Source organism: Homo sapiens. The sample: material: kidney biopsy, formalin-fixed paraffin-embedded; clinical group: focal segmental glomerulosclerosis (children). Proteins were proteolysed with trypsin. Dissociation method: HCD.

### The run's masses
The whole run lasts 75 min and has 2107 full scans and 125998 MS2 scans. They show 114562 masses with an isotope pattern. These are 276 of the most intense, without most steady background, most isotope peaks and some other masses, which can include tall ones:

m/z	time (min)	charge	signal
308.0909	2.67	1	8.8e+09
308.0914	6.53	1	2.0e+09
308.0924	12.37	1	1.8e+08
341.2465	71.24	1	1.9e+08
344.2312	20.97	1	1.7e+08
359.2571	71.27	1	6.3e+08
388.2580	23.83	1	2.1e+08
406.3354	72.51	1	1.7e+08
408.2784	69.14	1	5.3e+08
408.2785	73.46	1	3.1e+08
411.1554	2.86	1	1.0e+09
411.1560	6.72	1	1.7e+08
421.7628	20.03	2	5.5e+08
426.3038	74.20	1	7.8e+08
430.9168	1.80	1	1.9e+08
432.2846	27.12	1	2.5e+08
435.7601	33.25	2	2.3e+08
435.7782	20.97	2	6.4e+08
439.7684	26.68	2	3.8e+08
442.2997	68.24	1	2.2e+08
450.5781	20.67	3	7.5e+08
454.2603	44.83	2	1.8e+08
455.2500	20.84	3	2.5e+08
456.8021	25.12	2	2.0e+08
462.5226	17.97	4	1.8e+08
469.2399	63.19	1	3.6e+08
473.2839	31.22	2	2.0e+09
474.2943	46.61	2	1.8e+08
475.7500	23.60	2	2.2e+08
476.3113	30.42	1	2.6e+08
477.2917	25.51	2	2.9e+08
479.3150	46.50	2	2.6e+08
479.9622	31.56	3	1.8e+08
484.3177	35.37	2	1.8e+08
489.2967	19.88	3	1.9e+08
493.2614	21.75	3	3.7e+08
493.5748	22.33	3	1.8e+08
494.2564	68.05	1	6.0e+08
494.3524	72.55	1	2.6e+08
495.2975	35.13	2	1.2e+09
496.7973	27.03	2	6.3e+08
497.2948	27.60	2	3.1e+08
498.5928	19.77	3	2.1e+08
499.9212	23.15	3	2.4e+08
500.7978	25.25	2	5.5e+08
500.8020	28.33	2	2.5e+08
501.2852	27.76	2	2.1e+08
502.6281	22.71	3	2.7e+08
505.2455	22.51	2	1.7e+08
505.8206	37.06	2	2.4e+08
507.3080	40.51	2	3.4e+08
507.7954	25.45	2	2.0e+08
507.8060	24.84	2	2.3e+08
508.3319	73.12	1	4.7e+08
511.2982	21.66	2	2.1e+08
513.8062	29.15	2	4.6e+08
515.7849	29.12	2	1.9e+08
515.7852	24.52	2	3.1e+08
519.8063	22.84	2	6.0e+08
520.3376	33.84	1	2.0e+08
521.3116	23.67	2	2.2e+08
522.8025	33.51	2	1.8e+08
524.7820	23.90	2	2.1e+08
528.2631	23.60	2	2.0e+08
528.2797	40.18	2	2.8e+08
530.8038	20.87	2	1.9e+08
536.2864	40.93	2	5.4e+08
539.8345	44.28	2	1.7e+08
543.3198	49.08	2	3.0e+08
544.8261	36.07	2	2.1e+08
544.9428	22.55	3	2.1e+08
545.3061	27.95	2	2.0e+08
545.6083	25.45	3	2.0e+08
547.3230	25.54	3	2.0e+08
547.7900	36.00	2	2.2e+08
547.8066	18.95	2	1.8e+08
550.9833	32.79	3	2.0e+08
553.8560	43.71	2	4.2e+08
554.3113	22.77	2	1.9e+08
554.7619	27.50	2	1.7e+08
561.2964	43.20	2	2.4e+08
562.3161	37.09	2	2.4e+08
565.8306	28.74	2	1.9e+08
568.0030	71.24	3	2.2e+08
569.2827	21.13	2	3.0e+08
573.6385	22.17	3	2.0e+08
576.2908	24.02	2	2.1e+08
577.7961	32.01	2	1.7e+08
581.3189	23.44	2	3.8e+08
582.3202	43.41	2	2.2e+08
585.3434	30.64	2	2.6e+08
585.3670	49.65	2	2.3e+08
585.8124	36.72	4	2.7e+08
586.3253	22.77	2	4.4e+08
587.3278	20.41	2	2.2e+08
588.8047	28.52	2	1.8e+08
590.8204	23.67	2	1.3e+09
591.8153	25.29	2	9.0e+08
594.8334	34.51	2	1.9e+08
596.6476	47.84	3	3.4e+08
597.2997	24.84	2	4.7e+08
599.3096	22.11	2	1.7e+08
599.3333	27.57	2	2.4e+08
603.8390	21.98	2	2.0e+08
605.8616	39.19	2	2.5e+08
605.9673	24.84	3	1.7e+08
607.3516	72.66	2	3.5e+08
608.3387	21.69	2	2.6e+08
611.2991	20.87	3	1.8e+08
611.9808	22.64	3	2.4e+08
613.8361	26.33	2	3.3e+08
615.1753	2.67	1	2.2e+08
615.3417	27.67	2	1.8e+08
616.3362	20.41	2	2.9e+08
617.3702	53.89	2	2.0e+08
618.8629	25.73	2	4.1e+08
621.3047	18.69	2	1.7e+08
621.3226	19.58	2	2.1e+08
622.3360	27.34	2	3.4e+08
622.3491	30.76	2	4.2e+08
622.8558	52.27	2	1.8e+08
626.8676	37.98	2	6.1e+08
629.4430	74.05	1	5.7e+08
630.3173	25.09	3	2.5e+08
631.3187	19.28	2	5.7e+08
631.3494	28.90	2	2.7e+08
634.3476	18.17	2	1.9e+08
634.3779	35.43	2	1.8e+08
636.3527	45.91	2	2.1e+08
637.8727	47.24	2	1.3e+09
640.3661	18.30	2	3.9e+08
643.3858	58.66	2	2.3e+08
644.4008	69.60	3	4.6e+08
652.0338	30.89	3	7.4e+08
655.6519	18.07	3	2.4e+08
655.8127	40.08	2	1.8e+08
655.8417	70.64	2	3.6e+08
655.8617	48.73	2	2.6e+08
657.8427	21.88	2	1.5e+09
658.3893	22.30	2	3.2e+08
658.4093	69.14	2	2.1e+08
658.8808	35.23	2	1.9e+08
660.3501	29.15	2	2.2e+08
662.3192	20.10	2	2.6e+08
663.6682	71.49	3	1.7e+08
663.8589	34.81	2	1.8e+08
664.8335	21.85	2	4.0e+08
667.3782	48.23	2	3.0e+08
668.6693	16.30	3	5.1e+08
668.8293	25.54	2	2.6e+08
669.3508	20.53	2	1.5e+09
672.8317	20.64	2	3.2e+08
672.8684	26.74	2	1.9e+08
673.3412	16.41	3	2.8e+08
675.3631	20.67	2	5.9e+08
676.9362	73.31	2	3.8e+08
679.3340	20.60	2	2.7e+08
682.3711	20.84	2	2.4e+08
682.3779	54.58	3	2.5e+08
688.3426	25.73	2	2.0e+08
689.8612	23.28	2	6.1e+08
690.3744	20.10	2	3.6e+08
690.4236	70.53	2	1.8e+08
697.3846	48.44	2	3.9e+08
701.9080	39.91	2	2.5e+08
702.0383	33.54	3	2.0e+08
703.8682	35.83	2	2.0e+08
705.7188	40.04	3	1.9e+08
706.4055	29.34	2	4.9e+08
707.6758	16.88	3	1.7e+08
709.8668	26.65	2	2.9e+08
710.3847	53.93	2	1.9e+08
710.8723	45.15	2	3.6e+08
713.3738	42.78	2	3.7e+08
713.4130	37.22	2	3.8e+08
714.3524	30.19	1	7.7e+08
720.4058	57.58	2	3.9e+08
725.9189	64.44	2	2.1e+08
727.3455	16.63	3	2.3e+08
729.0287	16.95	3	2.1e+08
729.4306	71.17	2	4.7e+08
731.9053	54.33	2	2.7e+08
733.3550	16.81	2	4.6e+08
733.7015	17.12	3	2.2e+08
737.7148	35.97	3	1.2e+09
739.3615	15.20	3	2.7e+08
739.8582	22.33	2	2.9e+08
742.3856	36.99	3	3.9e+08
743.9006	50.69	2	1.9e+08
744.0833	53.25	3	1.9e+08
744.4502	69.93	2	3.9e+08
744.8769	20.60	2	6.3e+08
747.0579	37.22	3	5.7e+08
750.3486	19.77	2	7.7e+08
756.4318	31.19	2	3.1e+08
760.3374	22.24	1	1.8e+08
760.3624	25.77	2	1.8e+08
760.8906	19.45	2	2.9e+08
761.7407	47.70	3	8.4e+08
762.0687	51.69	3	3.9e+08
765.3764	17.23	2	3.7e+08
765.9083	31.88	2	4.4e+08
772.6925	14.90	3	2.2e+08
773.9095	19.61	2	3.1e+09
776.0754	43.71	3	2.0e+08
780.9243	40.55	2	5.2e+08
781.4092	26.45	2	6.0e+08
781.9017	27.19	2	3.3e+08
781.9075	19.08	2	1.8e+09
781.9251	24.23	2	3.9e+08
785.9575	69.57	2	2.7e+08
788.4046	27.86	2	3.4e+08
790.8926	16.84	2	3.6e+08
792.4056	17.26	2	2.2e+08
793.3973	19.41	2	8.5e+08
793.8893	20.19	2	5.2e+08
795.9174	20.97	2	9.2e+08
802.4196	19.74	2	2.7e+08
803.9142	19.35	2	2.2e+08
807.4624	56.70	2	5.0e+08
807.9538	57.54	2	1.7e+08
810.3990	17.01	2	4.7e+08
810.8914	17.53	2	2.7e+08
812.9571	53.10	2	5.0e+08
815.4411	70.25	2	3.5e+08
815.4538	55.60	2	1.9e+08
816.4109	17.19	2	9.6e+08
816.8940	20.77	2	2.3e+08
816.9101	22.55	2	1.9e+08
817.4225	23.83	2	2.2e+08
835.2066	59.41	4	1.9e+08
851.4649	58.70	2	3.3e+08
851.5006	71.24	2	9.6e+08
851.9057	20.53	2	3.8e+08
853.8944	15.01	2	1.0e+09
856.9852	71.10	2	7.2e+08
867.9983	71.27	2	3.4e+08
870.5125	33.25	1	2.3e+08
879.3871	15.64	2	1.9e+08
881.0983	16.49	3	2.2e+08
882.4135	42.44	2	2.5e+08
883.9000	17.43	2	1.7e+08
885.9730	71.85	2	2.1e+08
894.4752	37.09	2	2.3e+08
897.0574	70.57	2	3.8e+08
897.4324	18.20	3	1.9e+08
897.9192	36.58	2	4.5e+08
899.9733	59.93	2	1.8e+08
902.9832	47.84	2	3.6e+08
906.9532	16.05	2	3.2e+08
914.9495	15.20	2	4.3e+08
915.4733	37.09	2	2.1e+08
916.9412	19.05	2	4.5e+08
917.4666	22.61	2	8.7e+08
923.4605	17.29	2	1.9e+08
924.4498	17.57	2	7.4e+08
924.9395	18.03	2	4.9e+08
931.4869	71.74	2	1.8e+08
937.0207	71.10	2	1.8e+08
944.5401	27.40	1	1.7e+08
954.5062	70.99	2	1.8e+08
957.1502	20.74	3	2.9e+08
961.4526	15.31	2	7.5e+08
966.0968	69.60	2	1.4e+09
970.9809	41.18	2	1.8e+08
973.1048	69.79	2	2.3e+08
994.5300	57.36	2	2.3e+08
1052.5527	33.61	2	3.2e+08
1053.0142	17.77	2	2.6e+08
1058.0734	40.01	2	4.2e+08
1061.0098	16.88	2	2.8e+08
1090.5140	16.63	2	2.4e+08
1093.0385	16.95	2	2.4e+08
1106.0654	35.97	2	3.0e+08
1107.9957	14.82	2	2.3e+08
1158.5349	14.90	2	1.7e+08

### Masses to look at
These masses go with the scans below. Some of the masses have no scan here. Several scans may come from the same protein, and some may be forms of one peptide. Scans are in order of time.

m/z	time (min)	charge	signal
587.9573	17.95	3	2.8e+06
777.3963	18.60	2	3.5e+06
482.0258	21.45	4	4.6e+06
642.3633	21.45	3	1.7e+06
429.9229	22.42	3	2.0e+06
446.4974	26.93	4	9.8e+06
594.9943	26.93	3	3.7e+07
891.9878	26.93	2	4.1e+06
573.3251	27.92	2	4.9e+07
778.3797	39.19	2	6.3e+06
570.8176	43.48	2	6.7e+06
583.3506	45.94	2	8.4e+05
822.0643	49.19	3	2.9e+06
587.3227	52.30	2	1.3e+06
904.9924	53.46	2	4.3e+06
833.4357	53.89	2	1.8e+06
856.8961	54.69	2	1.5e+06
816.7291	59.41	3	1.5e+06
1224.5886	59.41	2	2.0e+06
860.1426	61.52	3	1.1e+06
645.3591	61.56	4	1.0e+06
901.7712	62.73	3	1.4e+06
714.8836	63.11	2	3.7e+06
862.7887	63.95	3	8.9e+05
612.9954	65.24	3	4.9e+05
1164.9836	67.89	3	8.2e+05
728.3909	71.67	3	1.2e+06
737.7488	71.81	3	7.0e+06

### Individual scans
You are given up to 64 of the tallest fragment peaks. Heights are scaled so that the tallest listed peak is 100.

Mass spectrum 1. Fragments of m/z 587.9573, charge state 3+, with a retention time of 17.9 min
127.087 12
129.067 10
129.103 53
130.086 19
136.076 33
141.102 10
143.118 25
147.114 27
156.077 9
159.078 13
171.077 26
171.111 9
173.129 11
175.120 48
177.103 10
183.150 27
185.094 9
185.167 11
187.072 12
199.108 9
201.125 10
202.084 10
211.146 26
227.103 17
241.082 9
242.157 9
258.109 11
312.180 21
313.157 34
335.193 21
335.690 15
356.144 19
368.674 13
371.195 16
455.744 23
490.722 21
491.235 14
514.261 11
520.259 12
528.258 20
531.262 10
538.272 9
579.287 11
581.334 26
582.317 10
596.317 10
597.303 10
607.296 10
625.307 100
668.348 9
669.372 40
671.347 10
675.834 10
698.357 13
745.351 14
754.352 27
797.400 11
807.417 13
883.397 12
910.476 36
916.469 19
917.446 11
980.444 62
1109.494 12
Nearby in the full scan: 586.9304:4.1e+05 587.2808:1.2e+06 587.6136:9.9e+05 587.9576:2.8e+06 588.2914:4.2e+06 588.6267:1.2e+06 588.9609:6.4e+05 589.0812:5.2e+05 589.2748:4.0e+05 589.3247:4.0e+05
Ranked matches:
1. GGSPIIQEPEEPSEHR 0.99
What each peak is:
y5 625.307
y8 980.444
y1 175.120
y5²⁺ 313.157
y6 754.352
PIIQE internal 581.334
y8²⁺ 490.722
y2 312.180
y4 528.258
IQE internal 371.195
y6-H2O²⁺ 368.674
y9 1109.494
y7 883.397
y5-H2O 607.296
b3 202.084

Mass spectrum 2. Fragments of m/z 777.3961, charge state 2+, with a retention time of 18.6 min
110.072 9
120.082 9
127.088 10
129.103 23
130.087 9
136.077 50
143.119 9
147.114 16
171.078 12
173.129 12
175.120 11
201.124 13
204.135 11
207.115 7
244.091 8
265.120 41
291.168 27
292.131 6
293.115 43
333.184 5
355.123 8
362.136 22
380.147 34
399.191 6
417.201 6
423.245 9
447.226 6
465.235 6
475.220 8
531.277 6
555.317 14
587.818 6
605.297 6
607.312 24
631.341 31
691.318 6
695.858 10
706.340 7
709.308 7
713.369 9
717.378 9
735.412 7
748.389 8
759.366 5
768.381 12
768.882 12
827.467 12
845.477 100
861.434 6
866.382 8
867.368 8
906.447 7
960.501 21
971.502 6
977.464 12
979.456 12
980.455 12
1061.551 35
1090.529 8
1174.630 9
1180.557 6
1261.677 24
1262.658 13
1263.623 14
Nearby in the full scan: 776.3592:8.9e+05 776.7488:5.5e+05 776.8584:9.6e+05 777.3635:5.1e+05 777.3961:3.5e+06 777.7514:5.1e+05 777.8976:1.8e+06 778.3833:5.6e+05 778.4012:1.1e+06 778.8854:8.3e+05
Ranked matches:
1. YESLTDPSK(+14.02)LDSGK 0.65
2. YESLTDPSKLD(+14.02)SGK 0.20
3. another sequence or form 0.15
These differ only in where the modification sits.
What each peak is under the best match:
y8 845.477
Imm-Y 136.077
b2 293.115
a2 265.120
y10 1061.551
b3 380.147
y12²⁺ 631.341
y3 291.168
y12 1261.677
y1-H2O 129.103
b3-H2O 362.136
y9 960.501
y1 147.114
PSK(+14.02)LD internal 555.317
b11 1263.623
SL internal 201.124
SL-CO internal 173.129
precursor-NH3²⁺ 768.882
y8-H2O 827.467
precursor-H2O²⁺ 768.381
y2 204.135
y13²⁺ 695.858
y8²⁺ 423.245
y1-NH3 130.087
y11 1174.630
b4-H2O 475.220
b6 709.308
SLTD internal 417.201
y10²⁺ 531.277
y11²⁺ 587.818

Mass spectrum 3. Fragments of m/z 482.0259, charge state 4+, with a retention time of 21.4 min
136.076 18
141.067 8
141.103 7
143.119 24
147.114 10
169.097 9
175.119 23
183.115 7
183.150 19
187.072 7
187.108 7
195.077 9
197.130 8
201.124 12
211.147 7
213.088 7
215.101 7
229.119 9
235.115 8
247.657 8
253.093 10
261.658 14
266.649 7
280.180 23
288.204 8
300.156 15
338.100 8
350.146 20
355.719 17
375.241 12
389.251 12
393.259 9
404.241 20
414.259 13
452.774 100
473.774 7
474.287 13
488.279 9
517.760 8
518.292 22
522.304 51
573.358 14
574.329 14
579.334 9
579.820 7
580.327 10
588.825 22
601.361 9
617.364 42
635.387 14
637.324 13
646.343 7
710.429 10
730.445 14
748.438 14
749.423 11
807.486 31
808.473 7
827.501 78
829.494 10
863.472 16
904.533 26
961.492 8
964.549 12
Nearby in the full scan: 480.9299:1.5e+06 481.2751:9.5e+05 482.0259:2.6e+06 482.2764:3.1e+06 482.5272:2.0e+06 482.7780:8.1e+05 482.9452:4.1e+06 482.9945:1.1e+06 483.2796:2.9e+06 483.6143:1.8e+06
Ranked matches:
1. K(+14.02)HLEINPDHPIVETLR 0.90
What each peak is:
y7 827.501
b4 522.304
y5 617.364
y1 175.119
b2 280.180
y4 518.292
y10²⁺ 588.825
PDH internal 350.146
b5 635.387
b4²⁺ 261.658
y6 730.445
y11-NH3²⁺ 637.324
y7²⁺ 414.259
y8 964.549
VE-CO internal 201.124
y3 389.251
b6 749.423
DH internal 253.093
y10-H2O²⁺ M+1 580.327
b3 393.259
VE internal 229.119
y2 288.204
b8 961.492
y10-H2O²⁺ 579.820
b11-NH3²⁺ 646.343
y8-H2O²⁺ 473.774
PD internal 213.088

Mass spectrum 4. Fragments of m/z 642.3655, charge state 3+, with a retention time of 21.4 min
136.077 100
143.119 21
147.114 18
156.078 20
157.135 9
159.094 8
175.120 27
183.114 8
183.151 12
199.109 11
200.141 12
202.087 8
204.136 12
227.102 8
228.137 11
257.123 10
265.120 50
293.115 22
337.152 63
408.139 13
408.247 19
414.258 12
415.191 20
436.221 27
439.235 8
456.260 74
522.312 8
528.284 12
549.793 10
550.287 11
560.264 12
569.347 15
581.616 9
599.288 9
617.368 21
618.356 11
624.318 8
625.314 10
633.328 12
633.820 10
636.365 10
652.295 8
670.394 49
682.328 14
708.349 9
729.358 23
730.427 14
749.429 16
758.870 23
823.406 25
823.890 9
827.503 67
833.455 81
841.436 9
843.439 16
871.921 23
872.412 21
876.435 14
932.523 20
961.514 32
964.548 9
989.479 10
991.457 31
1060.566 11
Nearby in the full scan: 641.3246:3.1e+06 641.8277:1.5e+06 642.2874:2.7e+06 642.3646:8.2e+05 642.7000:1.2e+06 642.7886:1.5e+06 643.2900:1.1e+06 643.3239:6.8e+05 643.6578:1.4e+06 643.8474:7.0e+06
Ranked matches:
1. K(+14.02)HLEINPDHPIVETLR 0.40
2. another sequence or form 0.60
What each peak is:
y7 827.503
b8 961.514
y1 175.120
y5 617.368
b6 749.429
y7²⁺ 414.258
b5-NH3 618.356
b9²⁺ 549.793
precursor-H2O³⁺ 636.365
y8 964.548
b4 522.312

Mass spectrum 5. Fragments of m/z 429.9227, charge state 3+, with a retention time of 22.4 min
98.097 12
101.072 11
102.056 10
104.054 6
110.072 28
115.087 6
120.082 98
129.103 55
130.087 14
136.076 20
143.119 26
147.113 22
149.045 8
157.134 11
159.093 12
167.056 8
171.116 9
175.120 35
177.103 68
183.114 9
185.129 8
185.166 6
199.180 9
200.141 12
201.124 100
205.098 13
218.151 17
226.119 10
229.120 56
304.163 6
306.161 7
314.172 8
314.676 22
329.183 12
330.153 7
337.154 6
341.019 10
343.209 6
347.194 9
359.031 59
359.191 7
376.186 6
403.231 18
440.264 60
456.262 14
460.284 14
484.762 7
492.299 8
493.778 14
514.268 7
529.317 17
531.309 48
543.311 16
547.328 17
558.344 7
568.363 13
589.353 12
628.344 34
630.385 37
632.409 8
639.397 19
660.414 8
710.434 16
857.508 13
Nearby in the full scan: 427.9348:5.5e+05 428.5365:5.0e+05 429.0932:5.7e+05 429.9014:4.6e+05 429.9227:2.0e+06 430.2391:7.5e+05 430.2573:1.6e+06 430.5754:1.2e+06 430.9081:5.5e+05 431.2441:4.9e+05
Ranked matches:
1. K(+14.02)VFASLPQVER 0.70
2. another sequence or form 0.30
What each peak is:
Imm-F 120.082
y1 175.120
y5 628.344
y5²⁺ 314.676
y3 403.231
b5-H2O 529.317
b5 547.328
Imm-Q 101.072
Imm-E 102.056
b6 660.414
y5-NH3²⁺ 306.161
y4-NH3 514.268
y2 304.163

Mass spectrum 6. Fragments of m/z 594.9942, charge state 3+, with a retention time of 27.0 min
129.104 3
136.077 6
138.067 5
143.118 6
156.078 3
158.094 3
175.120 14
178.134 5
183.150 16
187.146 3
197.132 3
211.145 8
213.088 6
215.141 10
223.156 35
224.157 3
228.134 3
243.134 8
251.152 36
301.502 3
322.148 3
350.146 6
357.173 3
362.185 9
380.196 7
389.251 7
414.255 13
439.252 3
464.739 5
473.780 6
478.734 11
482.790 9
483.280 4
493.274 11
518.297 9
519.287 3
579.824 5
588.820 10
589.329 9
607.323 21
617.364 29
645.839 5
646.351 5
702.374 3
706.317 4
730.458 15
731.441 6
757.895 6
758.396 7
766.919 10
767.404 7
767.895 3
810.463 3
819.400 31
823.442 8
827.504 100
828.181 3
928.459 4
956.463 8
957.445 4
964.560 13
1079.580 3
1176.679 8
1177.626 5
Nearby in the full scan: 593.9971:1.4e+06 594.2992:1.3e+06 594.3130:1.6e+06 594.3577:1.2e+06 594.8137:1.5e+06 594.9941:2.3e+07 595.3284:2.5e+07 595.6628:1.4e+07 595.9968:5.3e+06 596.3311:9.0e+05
Against scan 3, this peptide measures about 142.11 Da lighter. The peaks in common include scan 3's y3, y4, y5, y6, y7, y7²⁺, y8 and y10²⁺. Moved by the same mass: that scan's b3 to 251.152 (b2 here), b4 to 380.196 (b3 here), b5 to 493.274 (b4 here), b6 to 607.323 (b5 here).
Ranked matches:
1. HLEINPDHPIVETLR 0.99
What each peak is:
y7 827.504
b2 251.152
a2 223.156
b7 819.400
y5 617.364
b5 607.323
PI-CO internal 183.150
y6 730.458
y1 175.120
y7²⁺ 414.255
y8 964.560
b4 493.274
b8²⁺ 478.734
y10²⁺ 588.820
y13²⁺ 766.919
TL internal 215.141
y8²⁺ 482.790
b3-H2O 362.185
y4 518.297
LE internal 243.134
b8 956.463
y14²⁺ 823.442
PI internal 211.145
y13-NH3²⁺ 758.396
b3 380.196
y3 389.251
PDH internal 350.146
y8-H2O²⁺ 473.780
y13-H2O²⁺ 757.895
PD internal 213.088
y11²⁺ 645.839
y10-H2O²⁺ 579.824
TL-CO internal 187.146
IN internal 228.134
y1-NH3 158.094
y12²⁺ 702.374
y9 1079.580
y7-NH3 810.463

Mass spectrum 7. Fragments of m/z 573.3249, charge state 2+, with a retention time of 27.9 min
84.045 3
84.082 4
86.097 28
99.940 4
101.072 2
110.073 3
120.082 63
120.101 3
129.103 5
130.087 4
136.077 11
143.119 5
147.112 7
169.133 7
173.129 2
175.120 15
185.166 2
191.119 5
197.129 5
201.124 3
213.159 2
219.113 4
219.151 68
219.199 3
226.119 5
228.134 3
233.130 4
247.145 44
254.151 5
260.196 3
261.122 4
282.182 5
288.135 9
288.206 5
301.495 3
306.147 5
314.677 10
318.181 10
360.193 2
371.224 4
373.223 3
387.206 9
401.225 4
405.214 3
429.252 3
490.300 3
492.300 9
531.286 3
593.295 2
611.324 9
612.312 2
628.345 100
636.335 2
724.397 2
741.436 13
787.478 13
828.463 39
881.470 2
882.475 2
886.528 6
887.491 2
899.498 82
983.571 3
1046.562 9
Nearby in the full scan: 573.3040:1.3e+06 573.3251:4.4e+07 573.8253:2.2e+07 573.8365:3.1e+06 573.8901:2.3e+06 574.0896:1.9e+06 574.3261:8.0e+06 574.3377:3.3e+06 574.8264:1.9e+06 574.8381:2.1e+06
Ranked matches:
1. VFASLPQVER 0.99
What each peak is:
y5 628.345
y8 899.498
a2 219.151
Imm-F 120.082
b2 247.145
y7 828.463
Imm-L/I 86.097
y1 175.120
y6 741.436
b3 318.181
y5²⁺ 314.677
b4-H2O 387.206
FAS-H2O internal 288.135
y5-NH3 611.324
y9 1046.562
FAS internal 306.147
FA-CO internal 191.119
PQ internal 226.119
FA internal 219.113
y6²⁺ 371.224
b4 405.214
Imm-E-H2O 84.045
y4 531.286
QV internal 228.134
SL internal 201.124
y8-NH3 882.475
Imm-Q 101.072
SL-CO internal 173.129
y6-NH3 724.397

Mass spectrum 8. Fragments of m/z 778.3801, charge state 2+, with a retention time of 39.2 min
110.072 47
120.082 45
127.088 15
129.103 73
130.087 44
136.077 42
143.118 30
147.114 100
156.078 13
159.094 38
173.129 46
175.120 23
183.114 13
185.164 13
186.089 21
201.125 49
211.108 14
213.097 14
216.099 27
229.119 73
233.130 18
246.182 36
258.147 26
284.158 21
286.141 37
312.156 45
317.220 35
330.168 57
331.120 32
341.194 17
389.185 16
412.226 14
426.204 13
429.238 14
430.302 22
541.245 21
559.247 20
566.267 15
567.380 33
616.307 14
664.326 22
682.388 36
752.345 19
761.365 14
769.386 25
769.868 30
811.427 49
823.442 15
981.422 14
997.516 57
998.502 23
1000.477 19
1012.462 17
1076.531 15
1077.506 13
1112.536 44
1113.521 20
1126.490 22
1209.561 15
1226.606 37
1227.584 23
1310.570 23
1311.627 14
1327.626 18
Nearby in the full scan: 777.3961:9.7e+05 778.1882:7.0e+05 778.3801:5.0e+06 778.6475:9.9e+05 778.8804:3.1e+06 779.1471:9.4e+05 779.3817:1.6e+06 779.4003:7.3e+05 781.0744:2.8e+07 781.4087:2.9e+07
Ranked matches:
1. (+27.99)-SLTNDWEDHLAVK 0.90
What each peak is:
y1 147.114
y1-H2O 129.103
b2 229.119
b3 330.168
y8 997.516
a2 201.125
y7 811.427
Imm-H 110.072
b3-H2O 312.156
y9 1112.536
y1-NH3 130.087
Imm-W 159.094
y6 682.388
y2 246.182
y3 317.220
precursor-NH3²⁺ 769.868
TN internal 216.099
b11 1310.570
y4 430.302
y11²⁺ 664.326
b5 559.247
y11 1327.626
y10-NH3 1209.561
b2-H2O 211.108
b4-H2O 426.204

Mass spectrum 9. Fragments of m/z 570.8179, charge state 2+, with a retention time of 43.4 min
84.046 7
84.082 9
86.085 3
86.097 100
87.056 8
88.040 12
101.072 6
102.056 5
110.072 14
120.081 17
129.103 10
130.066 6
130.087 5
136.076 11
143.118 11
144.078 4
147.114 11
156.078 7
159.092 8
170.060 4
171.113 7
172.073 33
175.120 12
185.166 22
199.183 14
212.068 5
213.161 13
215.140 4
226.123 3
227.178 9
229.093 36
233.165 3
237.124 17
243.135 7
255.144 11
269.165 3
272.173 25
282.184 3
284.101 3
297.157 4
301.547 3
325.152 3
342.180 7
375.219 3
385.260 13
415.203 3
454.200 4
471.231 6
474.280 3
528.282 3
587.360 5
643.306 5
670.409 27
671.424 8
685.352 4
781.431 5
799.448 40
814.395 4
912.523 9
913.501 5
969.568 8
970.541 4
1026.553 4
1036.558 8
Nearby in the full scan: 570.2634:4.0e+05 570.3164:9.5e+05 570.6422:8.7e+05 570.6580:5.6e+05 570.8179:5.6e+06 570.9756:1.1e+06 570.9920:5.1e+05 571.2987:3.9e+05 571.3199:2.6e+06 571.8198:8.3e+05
Ranked matches:
1. NGGLEVWLPR 0.99
What each peak is:
Imm-L/I 86.097
y6 799.448
b3 229.093
b2 172.073
y5 670.409
y2 272.173
y3 385.260
y1 175.120
GL-CO internal 143.118
y2-NH3 255.144
y7 912.523
y8 969.568
Imm-W 159.092
a1 87.056
b4 342.180
Imm-E-H2O 84.046
GL internal 171.113
LE internal 243.135
b5 471.231
y6-H2O 781.431
b3-NH3 212.068
Imm-E 102.056
b5-NH3 454.200
a2 144.078
LE-CO internal 215.140
b4-NH3 325.152
LEVW internal 528.282

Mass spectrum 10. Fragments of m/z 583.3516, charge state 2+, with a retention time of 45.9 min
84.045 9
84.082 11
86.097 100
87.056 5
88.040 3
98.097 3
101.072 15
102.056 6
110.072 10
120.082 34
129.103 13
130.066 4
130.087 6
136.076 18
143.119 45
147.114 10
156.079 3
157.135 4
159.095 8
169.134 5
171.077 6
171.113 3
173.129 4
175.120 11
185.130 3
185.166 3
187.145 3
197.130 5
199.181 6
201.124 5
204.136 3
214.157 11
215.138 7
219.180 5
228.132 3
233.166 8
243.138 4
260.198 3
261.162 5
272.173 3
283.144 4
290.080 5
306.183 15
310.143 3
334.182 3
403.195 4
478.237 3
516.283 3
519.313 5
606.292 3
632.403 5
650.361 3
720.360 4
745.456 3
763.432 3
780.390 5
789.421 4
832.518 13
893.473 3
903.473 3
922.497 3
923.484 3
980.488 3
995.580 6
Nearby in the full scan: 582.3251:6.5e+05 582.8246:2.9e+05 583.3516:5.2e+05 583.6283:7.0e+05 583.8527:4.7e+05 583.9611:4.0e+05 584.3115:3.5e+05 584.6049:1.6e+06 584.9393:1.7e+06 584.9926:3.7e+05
Ranked matches:
1. (+57.02)-LYSILGTTLK 0.75
2. another sequence or form 0.25
What each peak is:
Imm-L/I 86.097
a1 143.119
Imm-Y 136.076
a2 306.183
y1-H2O 129.103
y8 832.518
Imm-K-NH3 84.082
y1 147.114
y1-NH3 130.087
y9 995.580
y6 632.403
y5 519.313
SI internal 201.124
SI-CO internal 173.129
b3-H2O 403.195
y2 260.198
b1 171.113
b4-H2O 516.283
b2 334.182

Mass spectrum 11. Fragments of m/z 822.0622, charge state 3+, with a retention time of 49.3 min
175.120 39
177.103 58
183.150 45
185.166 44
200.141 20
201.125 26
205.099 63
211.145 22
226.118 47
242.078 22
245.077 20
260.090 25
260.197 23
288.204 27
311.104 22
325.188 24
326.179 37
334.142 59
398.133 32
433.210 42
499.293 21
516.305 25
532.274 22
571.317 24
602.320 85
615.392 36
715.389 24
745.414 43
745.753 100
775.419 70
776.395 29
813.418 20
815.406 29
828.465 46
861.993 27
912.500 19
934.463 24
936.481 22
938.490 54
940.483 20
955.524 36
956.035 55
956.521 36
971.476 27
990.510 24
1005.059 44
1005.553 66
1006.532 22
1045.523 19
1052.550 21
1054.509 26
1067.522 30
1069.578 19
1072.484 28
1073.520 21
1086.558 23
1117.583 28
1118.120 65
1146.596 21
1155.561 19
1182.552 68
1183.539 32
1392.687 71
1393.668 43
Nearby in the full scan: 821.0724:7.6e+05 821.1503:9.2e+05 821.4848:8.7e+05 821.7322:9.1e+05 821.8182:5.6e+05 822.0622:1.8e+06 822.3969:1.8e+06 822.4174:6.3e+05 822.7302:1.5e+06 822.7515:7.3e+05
Ranked matches:
1. GFEVVYM(+15.99)TEPIDEYC(+57.02)VQQLK 0.98
What each peak is:
y11 1392.687
y6 775.419
y9 1182.552
b2 205.099
b3 334.142
a2 177.103
y7 938.490
b4 433.210
y5 615.392
y8 1067.522
b9 1072.484
y2 260.197
b5 532.274
y4-NH3 499.293

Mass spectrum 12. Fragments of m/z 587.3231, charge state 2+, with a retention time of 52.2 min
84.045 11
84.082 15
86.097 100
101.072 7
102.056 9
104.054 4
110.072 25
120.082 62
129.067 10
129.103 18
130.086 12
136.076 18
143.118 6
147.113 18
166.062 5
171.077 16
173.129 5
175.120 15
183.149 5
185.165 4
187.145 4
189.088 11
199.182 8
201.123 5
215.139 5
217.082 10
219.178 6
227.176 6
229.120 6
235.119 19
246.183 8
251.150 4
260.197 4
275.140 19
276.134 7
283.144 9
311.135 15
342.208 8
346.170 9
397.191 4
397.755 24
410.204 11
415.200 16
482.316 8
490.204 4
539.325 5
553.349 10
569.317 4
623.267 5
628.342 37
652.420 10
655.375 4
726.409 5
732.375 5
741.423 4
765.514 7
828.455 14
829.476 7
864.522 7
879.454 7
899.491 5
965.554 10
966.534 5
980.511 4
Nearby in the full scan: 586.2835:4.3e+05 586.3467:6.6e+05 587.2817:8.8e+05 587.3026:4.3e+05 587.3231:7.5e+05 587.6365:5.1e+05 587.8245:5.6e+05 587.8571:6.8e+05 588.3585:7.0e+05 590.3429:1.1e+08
Relative to scan 7, this peptide measures about 28.00 Da heavier. The peaks in common include that scan's y1, y5, y6, y7 and y8. Shifted by that mass: that scan's b2 to 275.140, b3 to 346.170.
Ranked matches:
1. (+27.99)-VFASLPQVER 0.85
2. another sequence or form 0.15
What each peak is:
Imm-L/I 86.097
Imm-F 120.082
y5 628.342
b2 275.140
b4-H2O 415.200
y1 175.120
y7 828.455
Imm-E-H2O 84.045
Imm-E 102.056
b3 346.170
Imm-Q 101.072
y8 899.491
y6 741.423

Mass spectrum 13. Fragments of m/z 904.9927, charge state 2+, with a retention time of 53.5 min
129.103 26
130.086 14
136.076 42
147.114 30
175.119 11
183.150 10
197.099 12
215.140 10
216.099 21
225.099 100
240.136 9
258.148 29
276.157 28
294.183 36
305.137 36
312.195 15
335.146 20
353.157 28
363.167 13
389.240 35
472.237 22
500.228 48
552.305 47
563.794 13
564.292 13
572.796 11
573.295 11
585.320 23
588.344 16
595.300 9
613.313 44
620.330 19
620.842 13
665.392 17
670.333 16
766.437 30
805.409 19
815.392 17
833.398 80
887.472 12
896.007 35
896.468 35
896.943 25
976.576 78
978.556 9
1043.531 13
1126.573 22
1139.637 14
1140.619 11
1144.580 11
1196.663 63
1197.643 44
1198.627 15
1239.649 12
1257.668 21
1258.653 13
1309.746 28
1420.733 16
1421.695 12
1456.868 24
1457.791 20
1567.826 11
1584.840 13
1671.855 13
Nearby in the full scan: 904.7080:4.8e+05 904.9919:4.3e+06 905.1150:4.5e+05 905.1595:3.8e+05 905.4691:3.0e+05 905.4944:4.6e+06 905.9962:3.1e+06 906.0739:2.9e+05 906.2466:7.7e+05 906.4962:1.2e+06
Ranked matches:
1. HSQFIGYPITLYLEK 0.75
2. HSQFLGYPITLYLEK 0.20
The I/L forms fit the peaks equally well.
What each peak is under the best match:
b2 225.099
b7 833.398
y8 976.576
y10 1196.663
b4 500.228
y4 552.305
b5 613.313
Imm-Y 136.076
PIT-H2O internal 294.183
y3 389.240
precursor-NH3²⁺ 896.468
y6 766.437
y1 147.114
y2-H2O 258.148
b3 353.157
y2 276.157
y11 1309.746
y1-H2O 129.103
a5 585.320
b10-H2O 1126.573
SQ internal 216.099
b11 1257.668
b3-H2O 335.146
b11-H2O²⁺ 620.330
b7-H2O 815.392
y5 665.392
b6 670.333
b12 1420.733
PITLY internal 588.344
PIT internal 312.195
y9 1139.637
y1-NH3 130.086
b10-H2O²⁺ M+1 564.292
b9 1043.531
SQF internal 363.167
b10-H2O²⁺ 563.794
b11-H2O 1239.649
b10²⁺ M+1 573.295
b10 1144.580
b10²⁺ 572.796
IT internal 215.140
b5-H2O 595.300

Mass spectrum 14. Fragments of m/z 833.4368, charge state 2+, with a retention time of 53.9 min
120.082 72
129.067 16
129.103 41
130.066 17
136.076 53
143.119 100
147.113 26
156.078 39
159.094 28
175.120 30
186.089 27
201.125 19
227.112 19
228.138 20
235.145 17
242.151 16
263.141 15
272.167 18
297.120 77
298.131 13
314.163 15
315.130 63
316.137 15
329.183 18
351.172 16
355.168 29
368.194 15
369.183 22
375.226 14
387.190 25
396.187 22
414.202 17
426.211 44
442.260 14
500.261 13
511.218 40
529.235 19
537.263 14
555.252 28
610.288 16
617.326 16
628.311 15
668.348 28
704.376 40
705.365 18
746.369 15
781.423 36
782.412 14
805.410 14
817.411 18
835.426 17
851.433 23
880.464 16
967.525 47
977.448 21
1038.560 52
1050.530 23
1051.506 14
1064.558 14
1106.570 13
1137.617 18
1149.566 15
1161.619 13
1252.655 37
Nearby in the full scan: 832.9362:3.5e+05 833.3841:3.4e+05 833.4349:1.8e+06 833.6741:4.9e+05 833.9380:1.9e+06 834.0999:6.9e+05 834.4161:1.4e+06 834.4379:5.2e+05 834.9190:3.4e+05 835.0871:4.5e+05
Ranked matches:
1. EGQVDVASVLLEAGAAH 0.99
What each peak is:
b3-H2O 297.120
b3 315.130
y11 1038.560
y10 967.525
y5 426.211
b5-H2O 511.218
y1 156.078
y13 1252.655
y8 781.423
y4 355.168
y7 668.348
y6 555.252
b4-H2O 396.187
b5 529.235
y2 227.112
y12 1137.617
b4 414.202
b6-H2O 610.288

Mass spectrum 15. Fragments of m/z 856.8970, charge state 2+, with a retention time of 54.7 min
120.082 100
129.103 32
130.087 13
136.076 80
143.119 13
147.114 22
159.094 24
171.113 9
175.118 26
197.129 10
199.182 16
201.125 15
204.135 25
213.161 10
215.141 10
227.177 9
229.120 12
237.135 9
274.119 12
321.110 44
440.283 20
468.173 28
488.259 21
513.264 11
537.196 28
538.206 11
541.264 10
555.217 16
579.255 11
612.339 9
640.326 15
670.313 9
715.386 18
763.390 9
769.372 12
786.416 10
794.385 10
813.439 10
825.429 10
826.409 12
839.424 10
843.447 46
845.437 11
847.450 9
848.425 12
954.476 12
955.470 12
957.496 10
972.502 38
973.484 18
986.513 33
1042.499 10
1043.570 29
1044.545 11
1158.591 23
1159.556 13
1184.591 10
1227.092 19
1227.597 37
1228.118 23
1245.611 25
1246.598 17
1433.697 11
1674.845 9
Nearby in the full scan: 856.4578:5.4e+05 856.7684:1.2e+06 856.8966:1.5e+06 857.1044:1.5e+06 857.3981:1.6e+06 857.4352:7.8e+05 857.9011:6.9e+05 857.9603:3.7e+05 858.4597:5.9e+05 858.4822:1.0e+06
Ranked matches:
1. (+27.99)-EYFSWEGAFQHVGK 0.90
What each peak is:
Imm-F 120.082
Imm-Y 136.076
y8 843.447
b2 321.110
y9 972.502
y11-H2O 1227.597
y1-H2O 129.103
b3 468.173
b4-H2O 537.196
y11 1245.611
y2 204.135
Imm-W 159.094
y10 1158.591
y1 147.114
y6 715.386
b4 555.217
y1-NH3 130.087
y13-H2O²⁺ 769.372
y8-NH3 826.409
y9-H2O 954.476
y9-NH3 955.470
SW internal 274.119
y7 786.416
HV internal 237.135

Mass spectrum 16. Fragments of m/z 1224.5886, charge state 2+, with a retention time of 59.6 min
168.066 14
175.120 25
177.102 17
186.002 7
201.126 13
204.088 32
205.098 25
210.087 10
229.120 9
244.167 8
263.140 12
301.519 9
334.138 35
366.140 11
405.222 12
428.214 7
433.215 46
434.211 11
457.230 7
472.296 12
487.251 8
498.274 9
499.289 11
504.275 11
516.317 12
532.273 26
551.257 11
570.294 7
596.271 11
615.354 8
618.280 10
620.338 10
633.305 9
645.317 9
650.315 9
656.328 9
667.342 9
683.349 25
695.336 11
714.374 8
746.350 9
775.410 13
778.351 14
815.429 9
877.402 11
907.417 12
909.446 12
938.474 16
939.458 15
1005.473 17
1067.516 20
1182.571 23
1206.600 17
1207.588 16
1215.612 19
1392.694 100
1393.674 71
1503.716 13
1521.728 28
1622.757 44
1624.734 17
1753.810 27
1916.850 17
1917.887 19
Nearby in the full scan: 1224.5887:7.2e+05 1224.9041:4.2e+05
Relative to scan 11, the neutral mass is about 16.00 Da lighter. Recurring here: scan 11's b2, b3, b4, b5, y6, y7, y8 and y11.
Ranked matches:
1. GFEVVYMTEPIDEYC(+57.02)VQQLK 0.99
What each peak is:
y11 1392.694
b4 433.215
y13 1622.757
b3 334.138
y12 1521.728
y14 1753.810
b5 532.273
b2 205.098
y8 1067.516
a2 177.102
y15 1916.850
y7 938.474
y12-H2O 1503.716
y6 775.410
y4 516.317
VY internal 263.140
b6 695.336
y4-NH3 499.289
y14²⁺ 877.402
PIDEY internal 618.280
a6 667.342

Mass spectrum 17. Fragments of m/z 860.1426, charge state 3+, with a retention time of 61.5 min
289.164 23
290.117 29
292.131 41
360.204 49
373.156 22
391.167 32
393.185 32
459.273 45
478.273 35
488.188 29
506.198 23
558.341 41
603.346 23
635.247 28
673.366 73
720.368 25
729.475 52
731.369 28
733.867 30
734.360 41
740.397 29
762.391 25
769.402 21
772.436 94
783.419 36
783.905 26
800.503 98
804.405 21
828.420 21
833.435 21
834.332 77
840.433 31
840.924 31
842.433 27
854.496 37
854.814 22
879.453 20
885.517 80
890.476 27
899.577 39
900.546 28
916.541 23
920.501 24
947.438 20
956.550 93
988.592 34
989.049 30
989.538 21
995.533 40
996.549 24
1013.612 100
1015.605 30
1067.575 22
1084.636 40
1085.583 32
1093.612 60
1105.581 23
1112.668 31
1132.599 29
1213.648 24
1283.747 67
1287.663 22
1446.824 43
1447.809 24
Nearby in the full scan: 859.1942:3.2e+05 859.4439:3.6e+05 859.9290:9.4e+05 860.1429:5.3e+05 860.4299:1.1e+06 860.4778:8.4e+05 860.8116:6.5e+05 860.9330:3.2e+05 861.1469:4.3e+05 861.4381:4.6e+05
Ranked matches:
1. SGFTPLHIAAHYGNVNVATLLLNR 0.90
What each peak is:
y9 1013.612
y7 800.503
y12 1283.747
y20²⁺ 1093.612
y6 729.475
y13 1446.824
b3 292.131
b10 995.533
y8 899.577
y14-H2O²⁺ 783.419
b4 393.185
b16²⁺ 840.433
y10 1112.668
b14²⁺ 733.867
b11 1132.599
y2 289.164

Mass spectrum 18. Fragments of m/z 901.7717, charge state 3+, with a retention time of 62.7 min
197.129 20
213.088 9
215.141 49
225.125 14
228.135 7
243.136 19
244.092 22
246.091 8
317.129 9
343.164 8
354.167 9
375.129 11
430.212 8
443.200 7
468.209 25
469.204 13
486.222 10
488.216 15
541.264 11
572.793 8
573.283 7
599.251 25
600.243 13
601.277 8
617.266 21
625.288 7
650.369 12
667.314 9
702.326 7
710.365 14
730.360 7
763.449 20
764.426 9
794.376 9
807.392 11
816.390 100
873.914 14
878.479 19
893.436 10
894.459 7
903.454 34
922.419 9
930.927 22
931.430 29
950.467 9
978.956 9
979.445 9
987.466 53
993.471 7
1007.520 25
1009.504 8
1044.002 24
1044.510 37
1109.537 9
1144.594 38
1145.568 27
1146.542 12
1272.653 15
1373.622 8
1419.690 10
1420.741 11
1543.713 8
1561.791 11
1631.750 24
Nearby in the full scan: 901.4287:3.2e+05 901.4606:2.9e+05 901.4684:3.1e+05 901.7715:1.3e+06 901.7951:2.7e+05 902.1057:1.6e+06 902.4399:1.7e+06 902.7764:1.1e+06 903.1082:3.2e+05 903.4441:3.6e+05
Ranked matches:
1. EIENMILNDPDFQHEDLNFLTR 0.99
What each peak is:
y13²⁺ 816.390
y16²⁺ 987.466
a2 215.141
y9 1144.594
y17²⁺ M+1 1044.510
y15²⁺ M+1 931.430
y8 1007.520
b4-H2O 468.209
b5-H2O 599.251
y17²⁺ 1044.002
y13 1631.750
y15²⁺ 930.927
EN internal 244.092
b5 617.266
y6 763.449
b2 243.136
y7 878.479
y10 1272.653
IENM internal 488.216
y11²⁺ 710.365
b2-H2O 225.125
y14²⁺ 873.914
b5-NH3 600.243
y5 650.369
y13-H2O²⁺ 807.392
b4 486.222
y11 1419.690
y15-NH3²⁺ 922.419
y16-NH3²⁺ 978.956
y18²⁺ 1109.537
DP internal 213.088
b3-H2O 354.167
y9²⁺ 572.793
NM internal 246.091
LND internal 343.164
LN internal 228.135

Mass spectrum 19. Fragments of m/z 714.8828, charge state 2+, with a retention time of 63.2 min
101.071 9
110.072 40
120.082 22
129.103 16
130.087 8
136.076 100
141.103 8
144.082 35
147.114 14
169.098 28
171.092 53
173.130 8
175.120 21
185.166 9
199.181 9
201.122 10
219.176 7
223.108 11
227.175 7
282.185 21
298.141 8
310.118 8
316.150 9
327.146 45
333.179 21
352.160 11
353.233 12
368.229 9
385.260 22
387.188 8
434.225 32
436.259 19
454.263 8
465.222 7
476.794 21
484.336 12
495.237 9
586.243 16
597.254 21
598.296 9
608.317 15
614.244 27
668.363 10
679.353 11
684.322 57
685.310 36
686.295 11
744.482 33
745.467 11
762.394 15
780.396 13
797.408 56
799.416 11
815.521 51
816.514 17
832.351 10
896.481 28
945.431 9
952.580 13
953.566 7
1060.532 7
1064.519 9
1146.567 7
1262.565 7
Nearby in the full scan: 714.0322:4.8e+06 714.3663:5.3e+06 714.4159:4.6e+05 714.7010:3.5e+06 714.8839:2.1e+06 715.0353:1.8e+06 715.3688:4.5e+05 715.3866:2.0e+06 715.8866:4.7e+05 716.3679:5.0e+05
Ranked matches:
1. C(+39.99)YGLHAFIVPIR 0.70
2. another sequence or form 0.30
What each peak is:
Imm-Y 136.076
y7 815.521
Imm-H 110.072
y6 744.482
b5 614.244
y3 385.260
Imm-F 120.082
y1 175.120
y8²⁺ 476.794
y8 952.580
b7 832.351
y3-NH3 368.229
b8 945.431

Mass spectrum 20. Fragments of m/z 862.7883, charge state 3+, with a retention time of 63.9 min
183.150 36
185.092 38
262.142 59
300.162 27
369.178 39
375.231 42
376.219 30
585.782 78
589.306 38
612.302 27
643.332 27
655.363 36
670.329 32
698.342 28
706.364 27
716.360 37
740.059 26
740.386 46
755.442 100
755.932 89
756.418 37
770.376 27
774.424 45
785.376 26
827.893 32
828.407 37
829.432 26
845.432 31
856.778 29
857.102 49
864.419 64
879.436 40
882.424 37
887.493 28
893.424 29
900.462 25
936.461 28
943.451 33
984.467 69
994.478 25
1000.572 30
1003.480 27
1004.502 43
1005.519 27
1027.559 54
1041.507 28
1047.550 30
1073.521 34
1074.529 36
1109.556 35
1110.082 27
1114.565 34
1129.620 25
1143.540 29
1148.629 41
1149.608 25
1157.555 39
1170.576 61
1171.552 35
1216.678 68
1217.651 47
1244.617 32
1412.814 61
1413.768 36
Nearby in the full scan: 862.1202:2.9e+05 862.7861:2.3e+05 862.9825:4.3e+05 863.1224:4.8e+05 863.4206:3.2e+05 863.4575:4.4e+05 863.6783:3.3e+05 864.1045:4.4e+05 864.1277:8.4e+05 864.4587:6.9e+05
Ranked matches:
1. (-17.03)-QGVTPLHLASQEGHTDMVTLLLDK 0.90
What each peak is:
b19-H2O²⁺ 984.467
y2 262.142
precursor-NH3³⁺ 857.102
y18²⁺ 1004.502
y3 375.231
y10 1148.629
y16²⁺ 879.436
b4 369.178
b7 716.360
b12 1244.617
b16²⁺ 827.893
precursor-H2O³⁺ 856.778
b17²⁺ 893.424
b20-NH3²⁺ 1041.507
b15²⁺ 770.376

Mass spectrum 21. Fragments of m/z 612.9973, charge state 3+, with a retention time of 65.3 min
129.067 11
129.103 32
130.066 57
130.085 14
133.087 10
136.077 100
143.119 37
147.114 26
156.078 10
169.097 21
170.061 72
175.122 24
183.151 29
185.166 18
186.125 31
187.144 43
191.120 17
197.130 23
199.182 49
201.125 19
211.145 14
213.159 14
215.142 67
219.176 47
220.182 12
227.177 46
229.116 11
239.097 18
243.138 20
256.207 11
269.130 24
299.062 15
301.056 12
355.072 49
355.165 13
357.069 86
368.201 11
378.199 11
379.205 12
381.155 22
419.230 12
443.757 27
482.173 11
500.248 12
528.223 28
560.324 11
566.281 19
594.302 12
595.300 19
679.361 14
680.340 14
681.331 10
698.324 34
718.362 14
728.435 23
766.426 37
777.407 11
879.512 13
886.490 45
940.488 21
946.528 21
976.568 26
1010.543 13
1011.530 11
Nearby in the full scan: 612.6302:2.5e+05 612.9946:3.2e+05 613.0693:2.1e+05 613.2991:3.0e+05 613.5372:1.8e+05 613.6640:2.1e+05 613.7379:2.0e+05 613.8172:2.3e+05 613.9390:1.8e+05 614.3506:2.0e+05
Ranked matches:
1. (+27.99)-HSQFIGYPITLYLEK 0.75
2. (+27.99)-HSQFLGYPITLYLEK 0.10
3. another sequence or form 0.15
The I/L forms fit the peaks equally well.
What each peak is under the best match:
Imm-Y 136.077
y2-NH3²⁺ 130.066
y6 766.426
b6 698.324
y1-H2O 129.103
b4 528.223
y8 976.568
y1 147.114
b3 381.155
y1-NH3 130.085
y7 879.512
TLY internal 378.199

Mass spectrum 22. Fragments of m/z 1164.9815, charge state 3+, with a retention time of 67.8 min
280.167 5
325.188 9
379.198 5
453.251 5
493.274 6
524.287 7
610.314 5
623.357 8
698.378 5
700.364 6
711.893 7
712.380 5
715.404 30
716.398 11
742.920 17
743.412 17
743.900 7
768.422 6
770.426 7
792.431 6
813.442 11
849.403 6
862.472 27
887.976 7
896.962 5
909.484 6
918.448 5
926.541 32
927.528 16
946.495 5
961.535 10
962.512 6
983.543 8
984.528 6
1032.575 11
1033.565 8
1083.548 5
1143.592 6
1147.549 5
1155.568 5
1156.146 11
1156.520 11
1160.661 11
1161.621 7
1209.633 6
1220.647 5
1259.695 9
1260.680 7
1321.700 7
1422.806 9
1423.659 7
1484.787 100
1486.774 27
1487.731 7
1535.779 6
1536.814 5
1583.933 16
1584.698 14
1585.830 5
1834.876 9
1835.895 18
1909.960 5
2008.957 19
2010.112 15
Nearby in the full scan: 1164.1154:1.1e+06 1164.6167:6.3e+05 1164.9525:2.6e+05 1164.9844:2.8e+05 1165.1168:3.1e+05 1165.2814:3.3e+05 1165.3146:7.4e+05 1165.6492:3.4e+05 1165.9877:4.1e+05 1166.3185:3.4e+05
Ranked matches:
1. IK(+14.02)QDSNLIGPEGGVLSSTVVPQVQAVFPEGALTK 0.30
2. IKQD(+14.02)SNLIGPEGGVLSSTVVPQVQAVFPEGALTK 0.10
3. another sequence or form 0.60
These differ only in where the modification sits.
What each peak is under the best match:
y14 1484.787
b8 926.541
y7 715.404
y8 862.472
y14²⁺ 742.920
b7 813.442
y10 1032.575
y9 961.535
VPQ internal 325.188
y12 1259.695
b9 983.543
PQVQA internal 524.287
b14²⁺ 711.893
b15²⁺ 768.422
y11-NH3 1143.592
y15²⁺ 792.431
b6 700.364
b11 1209.633
b19-H2O²⁺ 946.495
y7-NH3 698.378
b18-H2O²⁺ 896.962

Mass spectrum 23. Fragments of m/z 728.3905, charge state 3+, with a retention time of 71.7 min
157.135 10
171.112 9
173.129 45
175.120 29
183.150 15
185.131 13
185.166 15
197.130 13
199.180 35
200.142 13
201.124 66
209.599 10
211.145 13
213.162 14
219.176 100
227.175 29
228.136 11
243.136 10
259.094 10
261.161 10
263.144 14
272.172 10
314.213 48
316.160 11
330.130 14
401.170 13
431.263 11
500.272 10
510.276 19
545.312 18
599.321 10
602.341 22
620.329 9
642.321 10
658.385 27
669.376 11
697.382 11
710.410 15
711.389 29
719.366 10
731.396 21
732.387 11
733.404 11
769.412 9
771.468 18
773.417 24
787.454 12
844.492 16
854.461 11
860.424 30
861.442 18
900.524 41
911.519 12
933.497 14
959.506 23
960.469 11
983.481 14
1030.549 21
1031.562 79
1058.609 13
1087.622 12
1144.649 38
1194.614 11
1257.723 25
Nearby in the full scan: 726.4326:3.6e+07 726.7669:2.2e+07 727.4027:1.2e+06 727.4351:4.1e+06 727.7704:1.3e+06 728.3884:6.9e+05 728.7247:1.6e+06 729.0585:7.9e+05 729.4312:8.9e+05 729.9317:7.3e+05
Ranked matches:
1. VIENPTEALSVAVEEGLAWR 0.90
What each peak is:
a3 314.213
y7 860.424
y1 175.120
y8 959.506
y5 602.341
y6 731.396
y9 1030.549
y4 545.312
a2 185.166
b2 213.162

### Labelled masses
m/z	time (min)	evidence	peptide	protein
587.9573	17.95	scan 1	GGSPIIQEPEEPSEHR	ANK2
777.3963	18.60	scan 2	YESLTDPSK(+14.02)LDSGK (site uncertain)	HSP90AB1 (or a close relative)
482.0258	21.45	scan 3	K(+14.02)HLEINPDHPIVETLR	HSP90AB1
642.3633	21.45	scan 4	K(+14.02)HLEINPDHPIVETLR (only a guess)	HSP90AB1, if the peptide is right
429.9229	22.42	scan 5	K(+14.02)VFASLPQVER (uncertain)	WDR1, if the peptide is right
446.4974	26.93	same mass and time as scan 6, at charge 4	HLEINPDHPIVETLR	HSP90AB1
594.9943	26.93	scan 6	HLEINPDHPIVETLR	HSP90AB1
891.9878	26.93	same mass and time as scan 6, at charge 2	HLEINPDHPIVETLR	HSP90AB1
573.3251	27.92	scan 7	VFASLPQVER	WDR1
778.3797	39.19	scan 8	(+27.99)-SLTNDWEDHLAVK	HSP90AB1 (or a close relative)
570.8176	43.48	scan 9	NGGLEVWLPR	SLC22A6
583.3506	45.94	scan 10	(+57.02)-LYSILGTTLK (uncertain)	WDR1, if the peptide is right
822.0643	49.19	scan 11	GFEVVYM(+15.99)TEPIDEYC(+57.02)VQQLK	HSP90AB1 (or a close relative)
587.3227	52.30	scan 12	(+27.99)-VFASLPQVER	WDR1
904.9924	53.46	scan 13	HSQFIGYPITLYLEK (I or L uncertain)	HSP90AB1 (or a close relative)
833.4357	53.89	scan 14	EGQVDVASVLLEAGAAH	ANK2
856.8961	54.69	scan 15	(+27.99)-EYFSWEGAFQHVGK	EEF1G
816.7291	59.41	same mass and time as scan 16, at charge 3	GFEVVYMTEPIDEYC(+57.02)VQQLK	HSP90AB1 (or a close relative)
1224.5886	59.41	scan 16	GFEVVYMTEPIDEYC(+57.02)VQQLK	HSP90AB1 (or a close relative)
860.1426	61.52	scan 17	SGFTPLHIAAHYGNVNVATLLLNR	ANK2
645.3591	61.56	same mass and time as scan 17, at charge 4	SGFTPLHIAAHYGNVNVATLLLNR	ANK2
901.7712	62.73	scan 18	EIENMILNDPDFQHEDLNFLTR	ACOX1
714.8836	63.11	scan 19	C(+39.99)YGLHAFIVPIR (uncertain)	ACOX1, if the peptide is right
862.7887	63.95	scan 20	(-17.03)-QGVTPLHLASQEGHTDMVTLLLDK	ANK2
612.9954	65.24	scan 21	(+27.99)-HSQFIGYPITLYLEK (I or L uncertain)	HSP90AB1 (or a close relative)
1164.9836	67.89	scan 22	IK(+14.02)QDSNLIGPEGGVLSSTVVPQVQAVFPEGALTK (only a guess)	ANK2, if the peptide is right
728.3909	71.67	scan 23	VIENPTEALSVAVEEGLAWR	GRB14
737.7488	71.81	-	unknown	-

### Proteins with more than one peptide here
- Scans 1, 14, 17 and 20: 4 peptides of Ankyrin-2 (ANK2, Q01484). These scans cover residues 232-255, 540-556, 661-684 and 3821-3836 of its 3957 residues. Scan 22 may belong here too.
- Scans 2, 3, 6, 8, 11, 13, 16 and 21: 6 peptides of Heat shock protein HSP 90-beta (HSP90AB1, P08238). These scans cover residues 56-69, 205-219, 307-319, 507-526 and 624-639 of its 724 residues. 4 of the peptides could also come from a close relative. Scan 4 may belong here too.